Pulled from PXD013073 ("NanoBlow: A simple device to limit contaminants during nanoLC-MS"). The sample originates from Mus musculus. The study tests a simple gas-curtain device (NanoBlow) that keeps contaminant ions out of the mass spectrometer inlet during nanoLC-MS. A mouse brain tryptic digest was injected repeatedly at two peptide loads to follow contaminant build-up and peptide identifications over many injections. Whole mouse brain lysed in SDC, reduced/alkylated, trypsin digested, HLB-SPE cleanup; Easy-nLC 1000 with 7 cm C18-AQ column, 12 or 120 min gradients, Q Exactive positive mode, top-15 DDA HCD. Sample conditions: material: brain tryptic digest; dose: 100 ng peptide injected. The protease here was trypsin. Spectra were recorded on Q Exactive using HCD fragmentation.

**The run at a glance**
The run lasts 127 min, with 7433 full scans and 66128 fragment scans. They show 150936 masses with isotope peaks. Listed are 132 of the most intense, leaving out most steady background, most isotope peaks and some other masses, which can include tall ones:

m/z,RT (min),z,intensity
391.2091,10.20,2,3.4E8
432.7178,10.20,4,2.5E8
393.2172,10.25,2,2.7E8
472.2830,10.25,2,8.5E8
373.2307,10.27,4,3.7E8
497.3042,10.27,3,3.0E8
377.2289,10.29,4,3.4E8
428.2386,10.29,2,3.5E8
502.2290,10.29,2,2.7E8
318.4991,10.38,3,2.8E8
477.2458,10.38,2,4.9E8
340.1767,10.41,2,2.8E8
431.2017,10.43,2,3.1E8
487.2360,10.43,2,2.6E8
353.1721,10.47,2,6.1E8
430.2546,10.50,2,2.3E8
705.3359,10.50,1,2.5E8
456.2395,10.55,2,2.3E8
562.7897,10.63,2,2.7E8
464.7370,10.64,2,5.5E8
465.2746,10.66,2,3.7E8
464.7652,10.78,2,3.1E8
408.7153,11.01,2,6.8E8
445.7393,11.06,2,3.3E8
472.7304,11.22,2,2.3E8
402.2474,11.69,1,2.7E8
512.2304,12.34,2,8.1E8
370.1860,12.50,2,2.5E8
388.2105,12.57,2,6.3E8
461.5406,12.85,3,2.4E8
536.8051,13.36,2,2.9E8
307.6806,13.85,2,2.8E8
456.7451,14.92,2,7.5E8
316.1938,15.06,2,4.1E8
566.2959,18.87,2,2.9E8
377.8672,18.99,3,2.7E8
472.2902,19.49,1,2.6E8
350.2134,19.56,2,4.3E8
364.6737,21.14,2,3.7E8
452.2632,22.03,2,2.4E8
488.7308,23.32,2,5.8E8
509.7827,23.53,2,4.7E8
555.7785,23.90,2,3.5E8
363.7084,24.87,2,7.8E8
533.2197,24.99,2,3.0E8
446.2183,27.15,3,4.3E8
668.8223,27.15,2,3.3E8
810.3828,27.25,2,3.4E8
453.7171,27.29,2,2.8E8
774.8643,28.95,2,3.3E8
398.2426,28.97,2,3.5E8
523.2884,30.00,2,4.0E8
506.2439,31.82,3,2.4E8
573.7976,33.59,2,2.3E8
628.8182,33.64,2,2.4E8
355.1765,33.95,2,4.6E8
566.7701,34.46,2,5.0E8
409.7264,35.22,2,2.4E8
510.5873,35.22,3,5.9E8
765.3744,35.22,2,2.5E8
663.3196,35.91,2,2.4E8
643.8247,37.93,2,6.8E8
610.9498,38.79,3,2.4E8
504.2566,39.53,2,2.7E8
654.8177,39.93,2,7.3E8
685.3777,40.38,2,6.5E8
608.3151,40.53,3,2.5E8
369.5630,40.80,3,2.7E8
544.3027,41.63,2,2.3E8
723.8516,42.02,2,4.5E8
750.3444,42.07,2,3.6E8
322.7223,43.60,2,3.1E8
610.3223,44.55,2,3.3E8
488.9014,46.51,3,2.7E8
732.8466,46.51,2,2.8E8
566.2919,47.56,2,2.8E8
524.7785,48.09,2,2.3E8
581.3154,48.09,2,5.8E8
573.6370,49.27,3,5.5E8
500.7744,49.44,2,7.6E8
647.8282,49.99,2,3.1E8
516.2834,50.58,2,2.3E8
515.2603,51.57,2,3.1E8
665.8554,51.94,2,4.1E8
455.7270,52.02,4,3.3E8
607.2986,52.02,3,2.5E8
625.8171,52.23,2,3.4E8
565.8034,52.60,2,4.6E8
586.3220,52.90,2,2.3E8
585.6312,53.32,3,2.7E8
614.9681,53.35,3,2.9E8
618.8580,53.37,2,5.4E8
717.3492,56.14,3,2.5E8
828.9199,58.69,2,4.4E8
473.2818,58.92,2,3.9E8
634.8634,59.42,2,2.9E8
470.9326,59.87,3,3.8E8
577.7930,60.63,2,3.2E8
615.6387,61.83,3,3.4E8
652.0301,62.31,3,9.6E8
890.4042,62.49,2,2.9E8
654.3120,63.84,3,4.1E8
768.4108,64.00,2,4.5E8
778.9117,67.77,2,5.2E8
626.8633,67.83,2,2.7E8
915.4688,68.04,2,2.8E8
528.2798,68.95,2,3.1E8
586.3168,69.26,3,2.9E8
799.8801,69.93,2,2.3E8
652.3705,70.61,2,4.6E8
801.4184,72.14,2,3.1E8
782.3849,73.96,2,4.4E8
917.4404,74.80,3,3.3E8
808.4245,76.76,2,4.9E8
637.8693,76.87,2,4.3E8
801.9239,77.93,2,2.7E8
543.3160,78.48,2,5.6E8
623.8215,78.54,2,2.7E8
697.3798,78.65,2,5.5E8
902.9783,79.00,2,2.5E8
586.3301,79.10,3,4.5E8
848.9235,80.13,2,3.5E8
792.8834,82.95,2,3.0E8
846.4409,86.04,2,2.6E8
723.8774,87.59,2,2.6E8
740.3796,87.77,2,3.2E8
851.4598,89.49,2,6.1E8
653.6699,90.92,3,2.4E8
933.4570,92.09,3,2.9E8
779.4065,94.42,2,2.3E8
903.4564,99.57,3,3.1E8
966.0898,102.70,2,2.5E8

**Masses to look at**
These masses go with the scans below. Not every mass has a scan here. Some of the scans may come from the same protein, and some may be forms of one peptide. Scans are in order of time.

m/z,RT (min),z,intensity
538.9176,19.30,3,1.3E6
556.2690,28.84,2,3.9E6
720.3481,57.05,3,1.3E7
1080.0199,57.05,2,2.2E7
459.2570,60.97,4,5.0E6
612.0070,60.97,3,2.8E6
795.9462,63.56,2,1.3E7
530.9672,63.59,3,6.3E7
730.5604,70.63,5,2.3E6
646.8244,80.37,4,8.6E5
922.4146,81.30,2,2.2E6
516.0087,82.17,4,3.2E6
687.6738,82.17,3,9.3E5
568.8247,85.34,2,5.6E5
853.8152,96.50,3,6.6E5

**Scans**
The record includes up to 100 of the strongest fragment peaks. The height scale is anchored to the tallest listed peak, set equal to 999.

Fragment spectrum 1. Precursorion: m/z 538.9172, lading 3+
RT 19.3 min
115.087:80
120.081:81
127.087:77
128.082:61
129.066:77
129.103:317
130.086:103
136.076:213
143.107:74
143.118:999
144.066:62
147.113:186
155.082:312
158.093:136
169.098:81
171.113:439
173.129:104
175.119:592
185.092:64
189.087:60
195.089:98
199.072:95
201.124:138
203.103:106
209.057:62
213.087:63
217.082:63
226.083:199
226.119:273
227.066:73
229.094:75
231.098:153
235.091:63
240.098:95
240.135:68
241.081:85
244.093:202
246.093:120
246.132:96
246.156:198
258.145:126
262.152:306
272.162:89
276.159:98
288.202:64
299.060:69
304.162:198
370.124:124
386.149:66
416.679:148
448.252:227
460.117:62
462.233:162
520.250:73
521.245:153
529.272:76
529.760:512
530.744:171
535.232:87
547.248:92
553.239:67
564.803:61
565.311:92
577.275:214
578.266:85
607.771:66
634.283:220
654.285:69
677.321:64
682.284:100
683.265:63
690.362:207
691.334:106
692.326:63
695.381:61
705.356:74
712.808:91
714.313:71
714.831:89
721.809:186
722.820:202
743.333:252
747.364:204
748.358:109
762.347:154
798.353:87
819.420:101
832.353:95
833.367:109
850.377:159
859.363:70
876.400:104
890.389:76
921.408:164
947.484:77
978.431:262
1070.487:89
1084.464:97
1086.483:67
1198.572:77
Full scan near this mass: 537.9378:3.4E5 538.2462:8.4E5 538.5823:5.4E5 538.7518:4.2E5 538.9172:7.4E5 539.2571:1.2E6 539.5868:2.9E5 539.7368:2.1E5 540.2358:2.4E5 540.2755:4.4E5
Best hit: AVTEQGH[Oxidation]ELSNEER
Probability: 0.70
Close rivals: none close
Protein: 14-3-3 protein beta/alpha (Ywhab, Q9CQV8), if the peptide is right
Assigned peaks: 175.119 [y1] | 304.162 [y2] | 547.248 [y4] | 634.283 [y5] | 747.364 [y6] | 876.400 [y7] | 1086.483 [y9] | 607.771 [y10(2+)] | 722.820 [y12(2+)] | 171.113 [b2] | 272.162 [b3] | 158.093 [y1-NH3] | 535.232 [y9-NH3(2+)] | 714.313 [y12-NH3(2+)] | 850.377 [b8-H2O] | 143.118 [a2]

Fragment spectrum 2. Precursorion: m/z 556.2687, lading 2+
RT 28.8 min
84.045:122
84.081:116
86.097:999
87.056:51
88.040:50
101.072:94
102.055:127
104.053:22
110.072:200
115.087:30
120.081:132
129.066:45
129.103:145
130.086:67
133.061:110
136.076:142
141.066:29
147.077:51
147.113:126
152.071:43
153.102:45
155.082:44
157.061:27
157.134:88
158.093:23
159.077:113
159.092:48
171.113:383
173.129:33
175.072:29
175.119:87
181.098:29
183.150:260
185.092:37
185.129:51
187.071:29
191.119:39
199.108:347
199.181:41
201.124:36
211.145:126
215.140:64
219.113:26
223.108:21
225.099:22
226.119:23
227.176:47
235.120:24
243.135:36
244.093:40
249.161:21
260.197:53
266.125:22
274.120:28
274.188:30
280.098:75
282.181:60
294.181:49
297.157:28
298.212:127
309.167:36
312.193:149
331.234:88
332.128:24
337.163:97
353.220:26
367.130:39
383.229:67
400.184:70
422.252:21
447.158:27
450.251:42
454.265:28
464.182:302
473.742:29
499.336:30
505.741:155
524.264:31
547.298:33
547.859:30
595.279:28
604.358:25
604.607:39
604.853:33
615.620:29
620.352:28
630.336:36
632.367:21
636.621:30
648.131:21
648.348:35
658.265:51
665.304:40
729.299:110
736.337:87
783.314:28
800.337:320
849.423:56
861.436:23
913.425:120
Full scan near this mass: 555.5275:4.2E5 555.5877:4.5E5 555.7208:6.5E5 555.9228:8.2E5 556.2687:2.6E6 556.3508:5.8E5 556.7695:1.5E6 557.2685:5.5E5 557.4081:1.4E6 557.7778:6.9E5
Best hit: TPIAAGHPSM[Oxidation]N
Probability: 0.99
Close rivals: none close
Protein: Isocitrate dehydrogenase [NAD] subunit alpha, mitochondrial (Idh3a, Q9D6R2)
Assigned peaks: 133.061 [y1] | 280.098 [y2] | 367.130 [y3] | 464.182 [y4] | 658.265 [y6] | 729.299 [y7] | 800.337 [y8] | 913.425 [y9] | 505.741 [y10(2+)] | 199.108 [b2] | 312.193 [b3] | 383.229 [b4] | 454.265 [b5] | 648.348 [b7] | 400.184 [y4-CH4SO] | 447.158 [y4-NH3] | 665.304 [y7-CH4SO] | 736.337 [y8-CH4SO] | 783.314 [y8-NH3] | 849.423 [y9-CH4SO] | 473.742 [y10-CH4SO(2+)] | 181.098 [b2-H2O] | 294.181 [b3-H2O] | 630.336 [b7-H2O] | 171.113 [a2] | 620.352 [a7] | 524.264 [prec-CH4SO(2+)] | 101.072 [AG-CO internal] | 129.066 [AG internal] | 157.134 [IA-CO internal] | 183.150 [PI-CO internal] | 185.092 [PS internal] | 185.129 [IA internal] | 211.145 [PI internal] | 235.120 [HP internal] | 266.125 [AGH internal] | 282.181 [PIA internal] | 332.128 [PSM[Oxidation] internal] | 337.163 [AAGH internal] | 353.220 [PIAA internal] | 547.298 [PIAAGH internal] | 86.097 [Imm-L/I] | 87.056 [Imm-N] | 104.053 [Imm-M] | 110.072 [Imm-H]

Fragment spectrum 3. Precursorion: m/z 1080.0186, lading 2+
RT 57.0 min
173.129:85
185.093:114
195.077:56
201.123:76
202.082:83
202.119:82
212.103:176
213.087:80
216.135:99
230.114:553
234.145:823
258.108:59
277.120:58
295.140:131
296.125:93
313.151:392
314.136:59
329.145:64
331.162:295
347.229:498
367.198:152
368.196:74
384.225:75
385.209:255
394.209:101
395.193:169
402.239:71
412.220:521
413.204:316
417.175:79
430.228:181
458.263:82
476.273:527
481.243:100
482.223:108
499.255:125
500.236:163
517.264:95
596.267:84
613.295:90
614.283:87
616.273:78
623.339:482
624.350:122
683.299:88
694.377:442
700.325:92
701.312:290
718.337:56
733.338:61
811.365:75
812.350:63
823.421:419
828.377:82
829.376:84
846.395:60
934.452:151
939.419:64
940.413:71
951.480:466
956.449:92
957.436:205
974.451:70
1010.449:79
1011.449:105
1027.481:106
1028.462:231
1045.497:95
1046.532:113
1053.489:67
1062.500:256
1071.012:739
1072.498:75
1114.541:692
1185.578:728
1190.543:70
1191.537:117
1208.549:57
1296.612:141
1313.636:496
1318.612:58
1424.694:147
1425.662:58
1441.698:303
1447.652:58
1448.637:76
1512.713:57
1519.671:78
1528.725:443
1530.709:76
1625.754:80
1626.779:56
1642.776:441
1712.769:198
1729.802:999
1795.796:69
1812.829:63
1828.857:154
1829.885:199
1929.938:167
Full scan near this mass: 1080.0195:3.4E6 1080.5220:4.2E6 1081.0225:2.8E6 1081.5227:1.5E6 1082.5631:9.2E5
Best hit: QTTVSNSQQAYQEAFEISK
Probability: 0.99
Close rivals: none close
Protein: 14-3-3 protein beta/alpha (Ywhab, Q9CQV8)
Assigned peaks: 234.145 [y2] | 347.229 [y3] | 476.273 [y4] | 623.339 [y5] | 694.377 [y6] | 823.421 [y7] | 951.480 [y8] | 1114.541 [y9] | 1185.578 [y10] | 1313.636 [y11] | 1441.698 [y12] | 1528.725 [y13] | 1642.776 [y14] | 1729.802 [y15] | 1828.857 [y16] | 1929.938 [y17] | 230.114 [b2] | 331.162 [b3] | 430.228 [b4] | 517.264 [b5] | 718.337 [b7] | 846.395 [b8] | 974.451 [b9] | 1045.497 [b10] | 1208.549 [b11] | 216.135 [y2-H2O] | 458.263 [y4-H2O] | 934.452 [y8-NH3] | 1296.612 [y11-NH3] | 1625.754 [y14-NH3] | 1712.769 [y15-NH3] | 212.103 [b2-H2O] | 213.087 [b2-NH3] | 313.151 [b3-H2O] | 314.136 [b3-NH3] | 412.220 [b4-H2O] | 413.204 [b4-NH3] | 499.255 [b5-H2O] | 500.236 [b5-NH3] | 613.295 [b6-H2O] | 614.283 [b6-NH3] | 700.325 [b7-H2O] | 701.312 [b7-NH3] | 828.377 [b8-H2O] | 829.376 [b8-NH3] | 956.449 [b9-H2O] | 957.436 [b9-NH3] | 1027.481 [b10-H2O] | 1028.462 [b10-NH3] | 1190.543 [b11-H2O] | 1191.537 [b11-NH3] | 1318.612 [b12-H2O] | 1447.652 [b13-H2O] | 1448.637 [b13-NH3] | 1519.671 [b14-NH3] | 1795.796 [b16-NH3] | 202.119 [a2] | 1071.012 [prec-H2O(2+)] | 173.129 [TV-CO internal] | 201.123 [TV internal] | 202.082 [SN internal] | 258.108 [QE internal] | 277.120 [FE internal] | 329.145 [QEA internal] | 417.175 [SNSQ internal]

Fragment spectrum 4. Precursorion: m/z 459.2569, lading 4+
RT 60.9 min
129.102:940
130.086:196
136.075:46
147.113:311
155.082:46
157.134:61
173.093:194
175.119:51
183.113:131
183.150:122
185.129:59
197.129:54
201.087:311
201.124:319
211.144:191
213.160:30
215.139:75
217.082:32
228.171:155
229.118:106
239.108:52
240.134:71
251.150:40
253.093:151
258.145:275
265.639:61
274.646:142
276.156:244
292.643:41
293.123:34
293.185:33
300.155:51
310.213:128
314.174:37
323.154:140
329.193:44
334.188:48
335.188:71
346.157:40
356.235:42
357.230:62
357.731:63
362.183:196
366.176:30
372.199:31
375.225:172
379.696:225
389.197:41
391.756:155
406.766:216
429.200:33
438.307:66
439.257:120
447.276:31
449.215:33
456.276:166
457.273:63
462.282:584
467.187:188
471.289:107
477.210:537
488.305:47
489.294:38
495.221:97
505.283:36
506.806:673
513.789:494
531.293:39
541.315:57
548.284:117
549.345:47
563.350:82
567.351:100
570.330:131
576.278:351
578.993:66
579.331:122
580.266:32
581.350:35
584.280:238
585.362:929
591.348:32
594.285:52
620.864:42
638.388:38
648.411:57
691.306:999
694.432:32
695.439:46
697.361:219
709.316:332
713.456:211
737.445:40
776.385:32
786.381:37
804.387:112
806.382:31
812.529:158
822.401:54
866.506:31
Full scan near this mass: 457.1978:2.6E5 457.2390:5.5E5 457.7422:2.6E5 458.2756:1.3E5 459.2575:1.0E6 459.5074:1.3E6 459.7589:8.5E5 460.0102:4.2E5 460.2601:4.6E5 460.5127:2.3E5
Best hit: ELHDVDLAEVKPLVEK
Probability: 0.99
Close rivals: none close
Protein: Protein NDRG1 (Ndrg1, Q62433)
Assigned peaks: 147.113 [y1] | 276.156 [y2] | 375.225 [y3] | 488.305 [y4] | 585.362 [y5] | 293.185 [y5(2+)] | 713.456 [y6] | 357.230 [y6(2+)] | 812.529 [y7] | 406.766 [y7(2+)] | 471.289 [y8(2+)] | 506.806 [y9(2+)] | 563.350 [y10(2+)] | 620.864 [y11(2+)] | 531.293 [y14(3+)] | 495.221 [b4] | 594.285 [b5] | 709.316 [b6] | 822.401 [b7] | 129.102 [y1-H2O] | 130.086 [y1-NH3] | 258.145 [y2-H2O] | 567.351 [y5-H2O] | 462.282 [y8-H2O(2+)] | 362.183 [b3-H2O] | 477.210 [b4-H2O] | 239.108 [b4-H2O(2+)] | 576.278 [b5-H2O] | 691.306 [b6-H2O] | 346.157 [b6-H2O(2+)] | 804.387 [b7-H2O] | 215.139 [a2] | 157.134 [LA-CO internal] | 173.093 [AE-CO internal] | 183.150 [PL-CO internal] | 185.129 [LA internal] | 201.087 [AE internal] | 201.124 [DL-CO internal] | 211.144 [PL internal] | 213.160 [LV internal] | 228.171 [VK internal] | 229.118 [DL internal] | 251.150 [LH internal] | 253.093 [HD internal] | 300.155 [DLA internal] | 310.213 [PLV internal] | 314.174 [LAE internal] | 366.176 [LHD internal] | 429.200 [DLAE internal] | 438.307 [VKPL internal] | 439.257 [PLVE internal] | 467.187 [HDVD internal]

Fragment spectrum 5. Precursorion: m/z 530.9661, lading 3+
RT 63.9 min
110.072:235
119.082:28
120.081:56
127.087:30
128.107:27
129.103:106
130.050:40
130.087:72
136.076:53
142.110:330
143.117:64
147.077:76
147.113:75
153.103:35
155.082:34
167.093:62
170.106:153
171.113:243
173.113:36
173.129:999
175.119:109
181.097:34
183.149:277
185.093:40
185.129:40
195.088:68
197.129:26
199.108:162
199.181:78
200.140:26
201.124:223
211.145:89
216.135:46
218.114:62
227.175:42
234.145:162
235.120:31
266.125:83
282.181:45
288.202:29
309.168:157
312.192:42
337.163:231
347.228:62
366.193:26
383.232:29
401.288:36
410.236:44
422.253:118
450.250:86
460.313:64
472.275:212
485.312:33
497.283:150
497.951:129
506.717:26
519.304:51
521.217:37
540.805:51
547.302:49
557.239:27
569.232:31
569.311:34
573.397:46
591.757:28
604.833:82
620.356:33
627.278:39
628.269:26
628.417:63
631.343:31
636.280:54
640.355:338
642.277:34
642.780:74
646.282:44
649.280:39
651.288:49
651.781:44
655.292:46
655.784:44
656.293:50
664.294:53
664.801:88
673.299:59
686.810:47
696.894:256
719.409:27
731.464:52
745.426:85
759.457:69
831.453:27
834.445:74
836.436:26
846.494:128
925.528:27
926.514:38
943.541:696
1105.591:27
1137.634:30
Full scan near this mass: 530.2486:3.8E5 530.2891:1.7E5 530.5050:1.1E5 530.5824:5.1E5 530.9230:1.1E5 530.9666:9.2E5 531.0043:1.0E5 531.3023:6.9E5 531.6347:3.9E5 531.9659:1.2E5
Compared with scan 2, the neutral mass is about 479.35 Da heavier. Recurring here: that scan's b2, b3 and b4. Moved by the same mass, divided by the ion's charge: scan 2's y2 to 759.457 (y6 here), y3 to 846.494 (y7 here), y4 to 943.541 (y8 here), y6 to 1137.634 (y10 here), y10(2+) to 745.426 (y14(2+) here).
Best hit: TPIAAGHPSMNLLLR
Probability: 0.99
Close rivals: none close
Protein: Isocitrate dehydrogenase [NAD] subunit alpha, mitochondrial (Idh3a, Q9D6R2)
Assigned peaks: 175.119 [y1] | 288.202 [y2] | 401.288 [y3] | 628.417 [y5] | 759.457 [y6] | 846.494 [y7] | 943.541 [y8] | 472.275 [y8(2+)] | 540.805 [y9(2+)] | 1137.634 [y10] | 569.311 [y10(2+)] | 604.833 [y11(2+)] | 640.355 [y12(2+)] | 696.894 [y13(2+)] | 745.426 [y14(2+)] | 497.283 [y14(3+)] | 199.108 [b2] | 312.192 [b3] | 383.232 [b4] | 925.528 [y8-H2O] | 926.514 [y8-NH3] | 631.343 [y12-H2O(2+)] | 181.097 [b2-H2O] | 171.113 [a2] | 266.125 [AGH internal] | 282.181 [PIA internal] | 337.163 [AAGH internal] | 547.302 [PIAAGH internal] | 110.072 [Imm-H]

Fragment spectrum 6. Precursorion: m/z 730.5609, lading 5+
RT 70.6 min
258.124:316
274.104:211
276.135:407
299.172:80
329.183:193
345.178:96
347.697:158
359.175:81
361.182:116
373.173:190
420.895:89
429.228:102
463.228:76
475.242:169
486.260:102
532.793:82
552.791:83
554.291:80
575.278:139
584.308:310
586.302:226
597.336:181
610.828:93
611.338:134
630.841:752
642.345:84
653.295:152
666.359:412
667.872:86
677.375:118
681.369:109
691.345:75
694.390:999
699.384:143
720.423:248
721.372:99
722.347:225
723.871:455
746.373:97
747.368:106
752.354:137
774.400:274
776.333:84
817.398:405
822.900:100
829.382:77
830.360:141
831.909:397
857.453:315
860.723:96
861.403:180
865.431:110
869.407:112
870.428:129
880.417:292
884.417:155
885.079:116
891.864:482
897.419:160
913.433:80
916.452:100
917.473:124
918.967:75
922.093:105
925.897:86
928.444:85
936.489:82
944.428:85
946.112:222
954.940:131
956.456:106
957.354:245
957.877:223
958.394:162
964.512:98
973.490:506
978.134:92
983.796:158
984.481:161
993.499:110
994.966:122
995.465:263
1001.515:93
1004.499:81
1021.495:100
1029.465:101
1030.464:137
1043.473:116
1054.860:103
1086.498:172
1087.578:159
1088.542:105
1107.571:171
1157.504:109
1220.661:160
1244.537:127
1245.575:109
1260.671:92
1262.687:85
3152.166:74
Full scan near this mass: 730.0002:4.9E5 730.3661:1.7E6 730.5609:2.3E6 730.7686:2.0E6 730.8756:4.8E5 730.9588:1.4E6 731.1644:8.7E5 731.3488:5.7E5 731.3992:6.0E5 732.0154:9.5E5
Best hit: AWTQVLLGQAEDKAEVDMDTDAPQVSHKPGGEPK picked at isotope +1
Probability: 0.60
Close rivals: AWTQVLLGQ[Deamidated]AEDKAEVDMDTDAPQVSHKPGGEPK (confidence 0.30)
The extra dalton could be deamidation or an isotope peak.
Protein: Cytoplasmic dynein 1 heavy chain 1 (Dync1h1, Q9JHU4)
Assigned peaks for the first candidate: 584.308 [y6] | 936.489 [y9] | 1260.671 [y12] | 630.841 [y12(2+)] | 420.895 [y12(3+)] | 666.359 [y13(2+)] | 723.871 [y14(2+)] | 774.400 [y15(2+)] | 831.909 [y16(2+)] | 897.419 [y17(2+)] | 954.940 [y18(2+)] | 860.723 [y24(3+)] | 884.417 [y25(3+)] | 946.112 [y27(3+)] | 983.796 [y28(3+)] | 1021.495 [y29(3+)] | 258.124 [b2] | 359.175 [b3] | 586.302 [b5] | 699.384 [b6] | 993.499 [b18(2+)] | 694.390 [y7-H2O] | 347.697 [y7-H2O(2+)] | 822.900 [y16-H2O(2+)] | 995.465 [y19-H2O(2+)] | 681.369 [b6-H2O] | 918.967 [b17-H2O(2+)] | 984.481 [b18-H2O(2+)] | 299.172 [LGQ internal] | 329.183 [TQV internal] | 373.173 [EDK internal] | 677.375 [PQVSHK internal]

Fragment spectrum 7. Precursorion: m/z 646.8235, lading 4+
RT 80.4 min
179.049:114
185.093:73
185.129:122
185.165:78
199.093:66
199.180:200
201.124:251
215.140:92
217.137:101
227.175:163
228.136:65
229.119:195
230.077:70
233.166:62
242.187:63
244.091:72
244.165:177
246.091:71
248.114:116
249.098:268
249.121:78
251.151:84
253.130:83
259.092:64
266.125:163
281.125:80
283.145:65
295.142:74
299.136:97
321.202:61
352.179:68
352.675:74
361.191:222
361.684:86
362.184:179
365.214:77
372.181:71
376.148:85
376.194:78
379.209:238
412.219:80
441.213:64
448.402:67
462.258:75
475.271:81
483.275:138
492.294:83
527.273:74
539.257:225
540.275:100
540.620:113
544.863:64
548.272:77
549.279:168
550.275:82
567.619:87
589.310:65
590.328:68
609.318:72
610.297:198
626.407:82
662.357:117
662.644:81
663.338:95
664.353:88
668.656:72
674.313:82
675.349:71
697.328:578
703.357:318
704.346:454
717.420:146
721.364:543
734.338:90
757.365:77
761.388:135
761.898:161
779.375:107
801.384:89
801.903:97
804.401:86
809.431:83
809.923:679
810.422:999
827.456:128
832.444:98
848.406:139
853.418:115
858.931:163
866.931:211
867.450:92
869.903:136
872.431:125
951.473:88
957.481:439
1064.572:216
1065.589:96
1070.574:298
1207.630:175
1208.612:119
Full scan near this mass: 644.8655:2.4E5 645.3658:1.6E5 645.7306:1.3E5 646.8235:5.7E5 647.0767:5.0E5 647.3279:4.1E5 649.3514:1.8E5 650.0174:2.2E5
Best hit: QHILNDMNPSNLHLFISAYNSR
Probability: 0.99
Close rivals: none close
Protein: Protein NDRG1 (Ndrg1, Q62433)
Assigned peaks: 376.194 [y3] | 539.257 [y4] | 610.297 [y5] | 697.328 [y6] | 810.422 [y7] | 957.481 [y8] | 1070.574 [y9] | 1207.630 [y10] | 761.388 [y13(2+)] | 809.923 [y14(2+)] | 540.275 [y14(3+)] | 866.931 [y15(2+)] | 266.125 [b2] | 379.209 [b3] | 492.294 [b4] | 721.364 [b6] | 361.191 [b6(2+)] | 527.273 [y9-NH3(2+)] | 248.114 [b2-H2O] | 249.098 [b2-NH3] | 362.184 [b3-NH3] | 475.271 [b4-NH3] | 589.310 [b5-NH3] | 703.357 [b6-H2O] | 704.346 [b6-NH3] | 352.179 [b6-H2O(2+)] | 352.675 [b6-NH3(2+)] | 185.093 [PS internal] | 199.180 [IL-CO internal] | 201.124 [IS internal] | 227.175 [IL internal] | 228.136 [LN internal] | 230.077 [ND internal] | 246.091 [MN internal] | 251.151 [HI internal] | 281.125 [NPS-H2O internal] | 299.136 [NPS internal] | 412.219 [PSNL internal] | 549.279 [PSNLH internal]

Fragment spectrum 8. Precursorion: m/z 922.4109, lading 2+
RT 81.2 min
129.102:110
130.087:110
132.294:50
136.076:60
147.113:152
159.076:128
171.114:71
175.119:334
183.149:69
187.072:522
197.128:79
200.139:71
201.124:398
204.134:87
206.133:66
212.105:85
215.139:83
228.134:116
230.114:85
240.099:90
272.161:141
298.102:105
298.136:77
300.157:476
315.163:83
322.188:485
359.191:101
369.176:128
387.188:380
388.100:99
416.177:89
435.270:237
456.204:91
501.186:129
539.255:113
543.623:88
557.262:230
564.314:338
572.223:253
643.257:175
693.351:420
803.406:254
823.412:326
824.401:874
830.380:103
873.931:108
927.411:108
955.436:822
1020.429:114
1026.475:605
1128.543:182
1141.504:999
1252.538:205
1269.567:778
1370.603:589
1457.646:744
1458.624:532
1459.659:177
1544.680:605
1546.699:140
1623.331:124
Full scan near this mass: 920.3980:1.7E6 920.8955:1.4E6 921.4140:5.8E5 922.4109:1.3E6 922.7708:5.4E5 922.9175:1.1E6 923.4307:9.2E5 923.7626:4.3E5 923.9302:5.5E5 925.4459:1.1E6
Best hit: GEISSTQDAMMEEIFR
Probability: 0.99
Close rivals: none close
Protein: Bleomycin hydrolase (Blmh, Q8R016)
Assigned peaks: 175.119 [y1] | 322.188 [y2] | 435.270 [y3] | 564.314 [y4] | 693.351 [y5] | 824.401 [y6] | 955.436 [y7] | 1026.475 [y8] | 1141.504 [y9] | 1269.567 [y10] | 1370.603 [y11] | 1457.646 [y12] | 1544.680 [y13] | 187.072 [b2] | 300.157 [b3] | 387.188 [b4] | 1020.429 [b10] | 1252.538 [y10-NH3] | 369.176 [b4-H2O] | 456.204 [b5-H2O] | 557.262 [b6-H2O] | 159.076 [a2] | 272.161 [a3] | 359.191 [a4] | 201.124 [IS internal] | 212.105 [TQ-H2O internal] | 230.114 [TQ internal] | 416.177 [TQDA internal]

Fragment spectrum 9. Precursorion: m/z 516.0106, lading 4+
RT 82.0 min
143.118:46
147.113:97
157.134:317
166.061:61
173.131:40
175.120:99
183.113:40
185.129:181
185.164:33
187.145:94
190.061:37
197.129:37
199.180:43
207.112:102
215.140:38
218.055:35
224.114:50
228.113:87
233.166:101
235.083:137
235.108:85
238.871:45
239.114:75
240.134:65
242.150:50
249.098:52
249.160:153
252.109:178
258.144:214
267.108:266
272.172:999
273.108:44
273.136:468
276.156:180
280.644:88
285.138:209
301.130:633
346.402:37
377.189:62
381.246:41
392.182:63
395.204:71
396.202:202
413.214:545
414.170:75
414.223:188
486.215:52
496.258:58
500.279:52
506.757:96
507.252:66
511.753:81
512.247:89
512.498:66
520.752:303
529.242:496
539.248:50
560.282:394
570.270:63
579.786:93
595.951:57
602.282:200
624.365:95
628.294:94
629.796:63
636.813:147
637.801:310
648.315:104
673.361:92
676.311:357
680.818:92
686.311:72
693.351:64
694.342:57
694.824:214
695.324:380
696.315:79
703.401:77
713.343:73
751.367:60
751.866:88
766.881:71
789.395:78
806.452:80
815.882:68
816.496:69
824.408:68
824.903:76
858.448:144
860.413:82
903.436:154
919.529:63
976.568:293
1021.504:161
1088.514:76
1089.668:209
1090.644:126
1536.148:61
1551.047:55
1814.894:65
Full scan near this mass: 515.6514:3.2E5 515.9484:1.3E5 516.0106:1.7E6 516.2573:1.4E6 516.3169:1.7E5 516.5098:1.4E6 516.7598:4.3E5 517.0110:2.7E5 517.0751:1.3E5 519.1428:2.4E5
Best hit: HYLDFINHYANLFHEK
Probability: 0.99
Close rivals: none close
Protein: Cytoplasmic dynein 1 heavy chain 1 (Dync1h1, Q9JHU4)
Assigned peaks: 147.113 [y1] | 276.156 [y2] | 413.214 [y3] | 207.112 [y3(2+)] | 560.282 [y4] | 280.644 [y4(2+)] | 673.361 [y5] | 858.448 [y7] | 1021.504 [y8] | 579.786 [y9(2+)] | 636.813 [y10(2+)] | 693.351 [y11(2+)] | 766.881 [y12(2+)] | 824.408 [y13(2+)] | 301.130 [b2] | 529.242 [b4] | 676.311 [b5] | 789.395 [b6] | 395.204 [b6(2+)] | 903.436 [b7] | 520.752 [b8(2+)] | 602.282 [b9(2+)] | 637.801 [b10(2+)] | 694.824 [b11(2+)] | 751.367 [b12(2+)] | 824.903 [b13(2+)] | 595.951 [b14(3+)] | 258.144 [y2-H2O] | 628.294 [y10-NH3(2+)] | 396.202 [b3-H2O] | 686.311 [b11-NH3(2+)] | 273.136 [a2] | 648.315 [a5] | 511.753 [prec-NH3(4+)] | 224.114 [NH-CO internal] | 235.108 [YA internal] | 239.114 [HE-CO internal] | 249.098 [HE-H2O internal] | 252.109 [NH internal] | 267.108 [HE internal] | 392.182 [YLD internal] | 539.248 [YLDF internal] | 751.866 [b12(2+) iso1]

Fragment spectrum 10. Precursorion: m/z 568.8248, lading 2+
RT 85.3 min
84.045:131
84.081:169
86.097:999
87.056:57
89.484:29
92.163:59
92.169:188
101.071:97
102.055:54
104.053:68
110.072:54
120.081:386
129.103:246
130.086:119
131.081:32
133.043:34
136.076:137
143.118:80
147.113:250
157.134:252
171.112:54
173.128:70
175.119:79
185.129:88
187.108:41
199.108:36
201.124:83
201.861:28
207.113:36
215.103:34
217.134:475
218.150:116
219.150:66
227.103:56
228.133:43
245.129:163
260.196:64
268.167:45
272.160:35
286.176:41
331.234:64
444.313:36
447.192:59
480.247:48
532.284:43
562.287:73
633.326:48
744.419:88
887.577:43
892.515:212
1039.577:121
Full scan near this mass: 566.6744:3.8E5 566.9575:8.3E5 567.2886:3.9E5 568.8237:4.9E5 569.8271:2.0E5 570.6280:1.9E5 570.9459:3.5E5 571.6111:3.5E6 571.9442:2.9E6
Best hit: PFSDFVLALK
Probability: 0.99
Close rivals: none close
Protein: Mitochondrial chaperone BCS1 (Bcs1l, Q9CZP5)
Assigned peaks: 147.113 [y1] | 260.196 [y2] | 331.234 [y3] | 444.313 [y4] | 892.515 [y8] | 1039.577 [y9] | 245.129 [b2] | 447.192 [b4] | 129.103 [y1-H2O] | 130.086 [y1-NH3] | 217.134 [a2] | 157.134 [LA-CO internal] | 185.129 [LA internal] | 84.081 [Imm-K-NH3] | 86.097 [Imm-L/I] | 120.081 [Imm-F]

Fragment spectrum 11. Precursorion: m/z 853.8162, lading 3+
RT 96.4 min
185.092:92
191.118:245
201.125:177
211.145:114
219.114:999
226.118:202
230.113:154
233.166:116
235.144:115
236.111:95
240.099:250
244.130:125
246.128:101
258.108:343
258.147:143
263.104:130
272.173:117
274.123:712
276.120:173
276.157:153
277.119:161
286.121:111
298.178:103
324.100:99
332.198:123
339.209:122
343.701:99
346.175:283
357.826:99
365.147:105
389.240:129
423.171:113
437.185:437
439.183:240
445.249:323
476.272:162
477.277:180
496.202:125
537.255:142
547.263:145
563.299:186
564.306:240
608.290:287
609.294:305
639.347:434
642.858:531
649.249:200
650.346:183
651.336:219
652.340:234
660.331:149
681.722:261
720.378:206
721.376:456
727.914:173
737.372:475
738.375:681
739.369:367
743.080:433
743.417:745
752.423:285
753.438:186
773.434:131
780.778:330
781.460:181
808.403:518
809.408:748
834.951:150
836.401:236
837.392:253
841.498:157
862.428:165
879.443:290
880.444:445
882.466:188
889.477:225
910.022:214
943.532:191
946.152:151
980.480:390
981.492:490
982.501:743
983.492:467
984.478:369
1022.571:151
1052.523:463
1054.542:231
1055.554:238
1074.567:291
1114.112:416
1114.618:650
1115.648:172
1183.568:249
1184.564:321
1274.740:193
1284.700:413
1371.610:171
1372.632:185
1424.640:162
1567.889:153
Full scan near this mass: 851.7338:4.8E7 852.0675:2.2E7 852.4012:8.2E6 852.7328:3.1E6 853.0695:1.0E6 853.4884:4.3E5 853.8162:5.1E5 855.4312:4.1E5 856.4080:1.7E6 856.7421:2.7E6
Best hit: FALPSPQ[Deamidated]HILGLPIGQHIYLSTR
Probability: 0.70
Close rivals: FALPSPQHILGLPIGQHIYLSTR picked at isotope +1 (confidence 0.15)
The extra dalton could be deamidation or an isotope peak.
Protein: NADH-cytochrome b5 reductase 3 (Cyb5r3, Q9DCN2)
Assigned peaks for the first candidate: 639.347 [y5] | 752.423 [y6] | 889.477 [y7] | 445.249 [y7(2+)] | 1074.567 [y9] | 1284.700 [y11] | 642.858 [y11(2+)] | 727.914 [y13(2+)] | 1567.889 [y14] | 1022.571 [y18(2+)] | 1114.618 [y20(2+)] | 219.114 [b2] | 332.198 [b3] | 879.443 [b8] | 743.417 [b14(2+)] | 346.175 [y3-NH3] | 191.118 [a2] | 298.178 [LPS internal]

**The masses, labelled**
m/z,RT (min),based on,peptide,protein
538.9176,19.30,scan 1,AVTEQGH[Oxidation]ELSNEER (uncertain),"Ywhab, if the peptide is right"
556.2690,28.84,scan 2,TPIAAGHPSM[Oxidation]N,Idh3a
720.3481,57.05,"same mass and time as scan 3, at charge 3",QTTVSNSQQAYQEAFEISK,Ywhab
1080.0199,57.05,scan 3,QTTVSNSQQAYQEAFEISK,Ywhab
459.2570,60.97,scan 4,ELHDVDLAEVKPLVEK,Ndrg1
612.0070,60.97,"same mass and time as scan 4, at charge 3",ELHDVDLAEVKPLVEK,Ndrg1
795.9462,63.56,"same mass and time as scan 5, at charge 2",TPIAAGHPSMNLLLR,Idh3a
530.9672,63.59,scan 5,TPIAAGHPSMNLLLR,Idh3a
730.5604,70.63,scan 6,AWTQVLLGQAEDKAEVDMDTDAPQVSHKPGGEPK picked at isotope +1 (uncertain),Dync1h1
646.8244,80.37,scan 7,QHILNDMNPSNLHLFISAYNSR,Ndrg1
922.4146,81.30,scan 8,GEISSTQDAMMEEIFR,Blmh
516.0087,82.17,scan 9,HYLDFINHYANLFHEK,Dync1h1
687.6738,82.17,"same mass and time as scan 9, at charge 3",HYLDFINHYANLFHEK,Dync1h1
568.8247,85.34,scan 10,PFSDFVLALK,Bcs1l
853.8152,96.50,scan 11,FALPSPQ[Deamidated]HILGLPIGQHIYLSTR (uncertain),Cyb5r3

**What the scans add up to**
- Scans 2 and 5: 2 peptides of Isocitrate dehydrogenase [NAD] subunit alpha, mitochondrial (Idh3a, Q9D6R2). These scans cover residues 101-115 of its 366 residues.
- Scans 4 and 7: 2 peptides of Protein NDRG1 (Ndrg1, Q62433). These scans cover residues 4-19 and 213-234 of its 394 residues.
- Scans 6 and 9: 2 peptides of Cytoplasmic dynein 1 heavy chain 1 (Dync1h1, Q9JHU4). These scans cover residues 919-952 and 3173-3188 of its 4644 residues.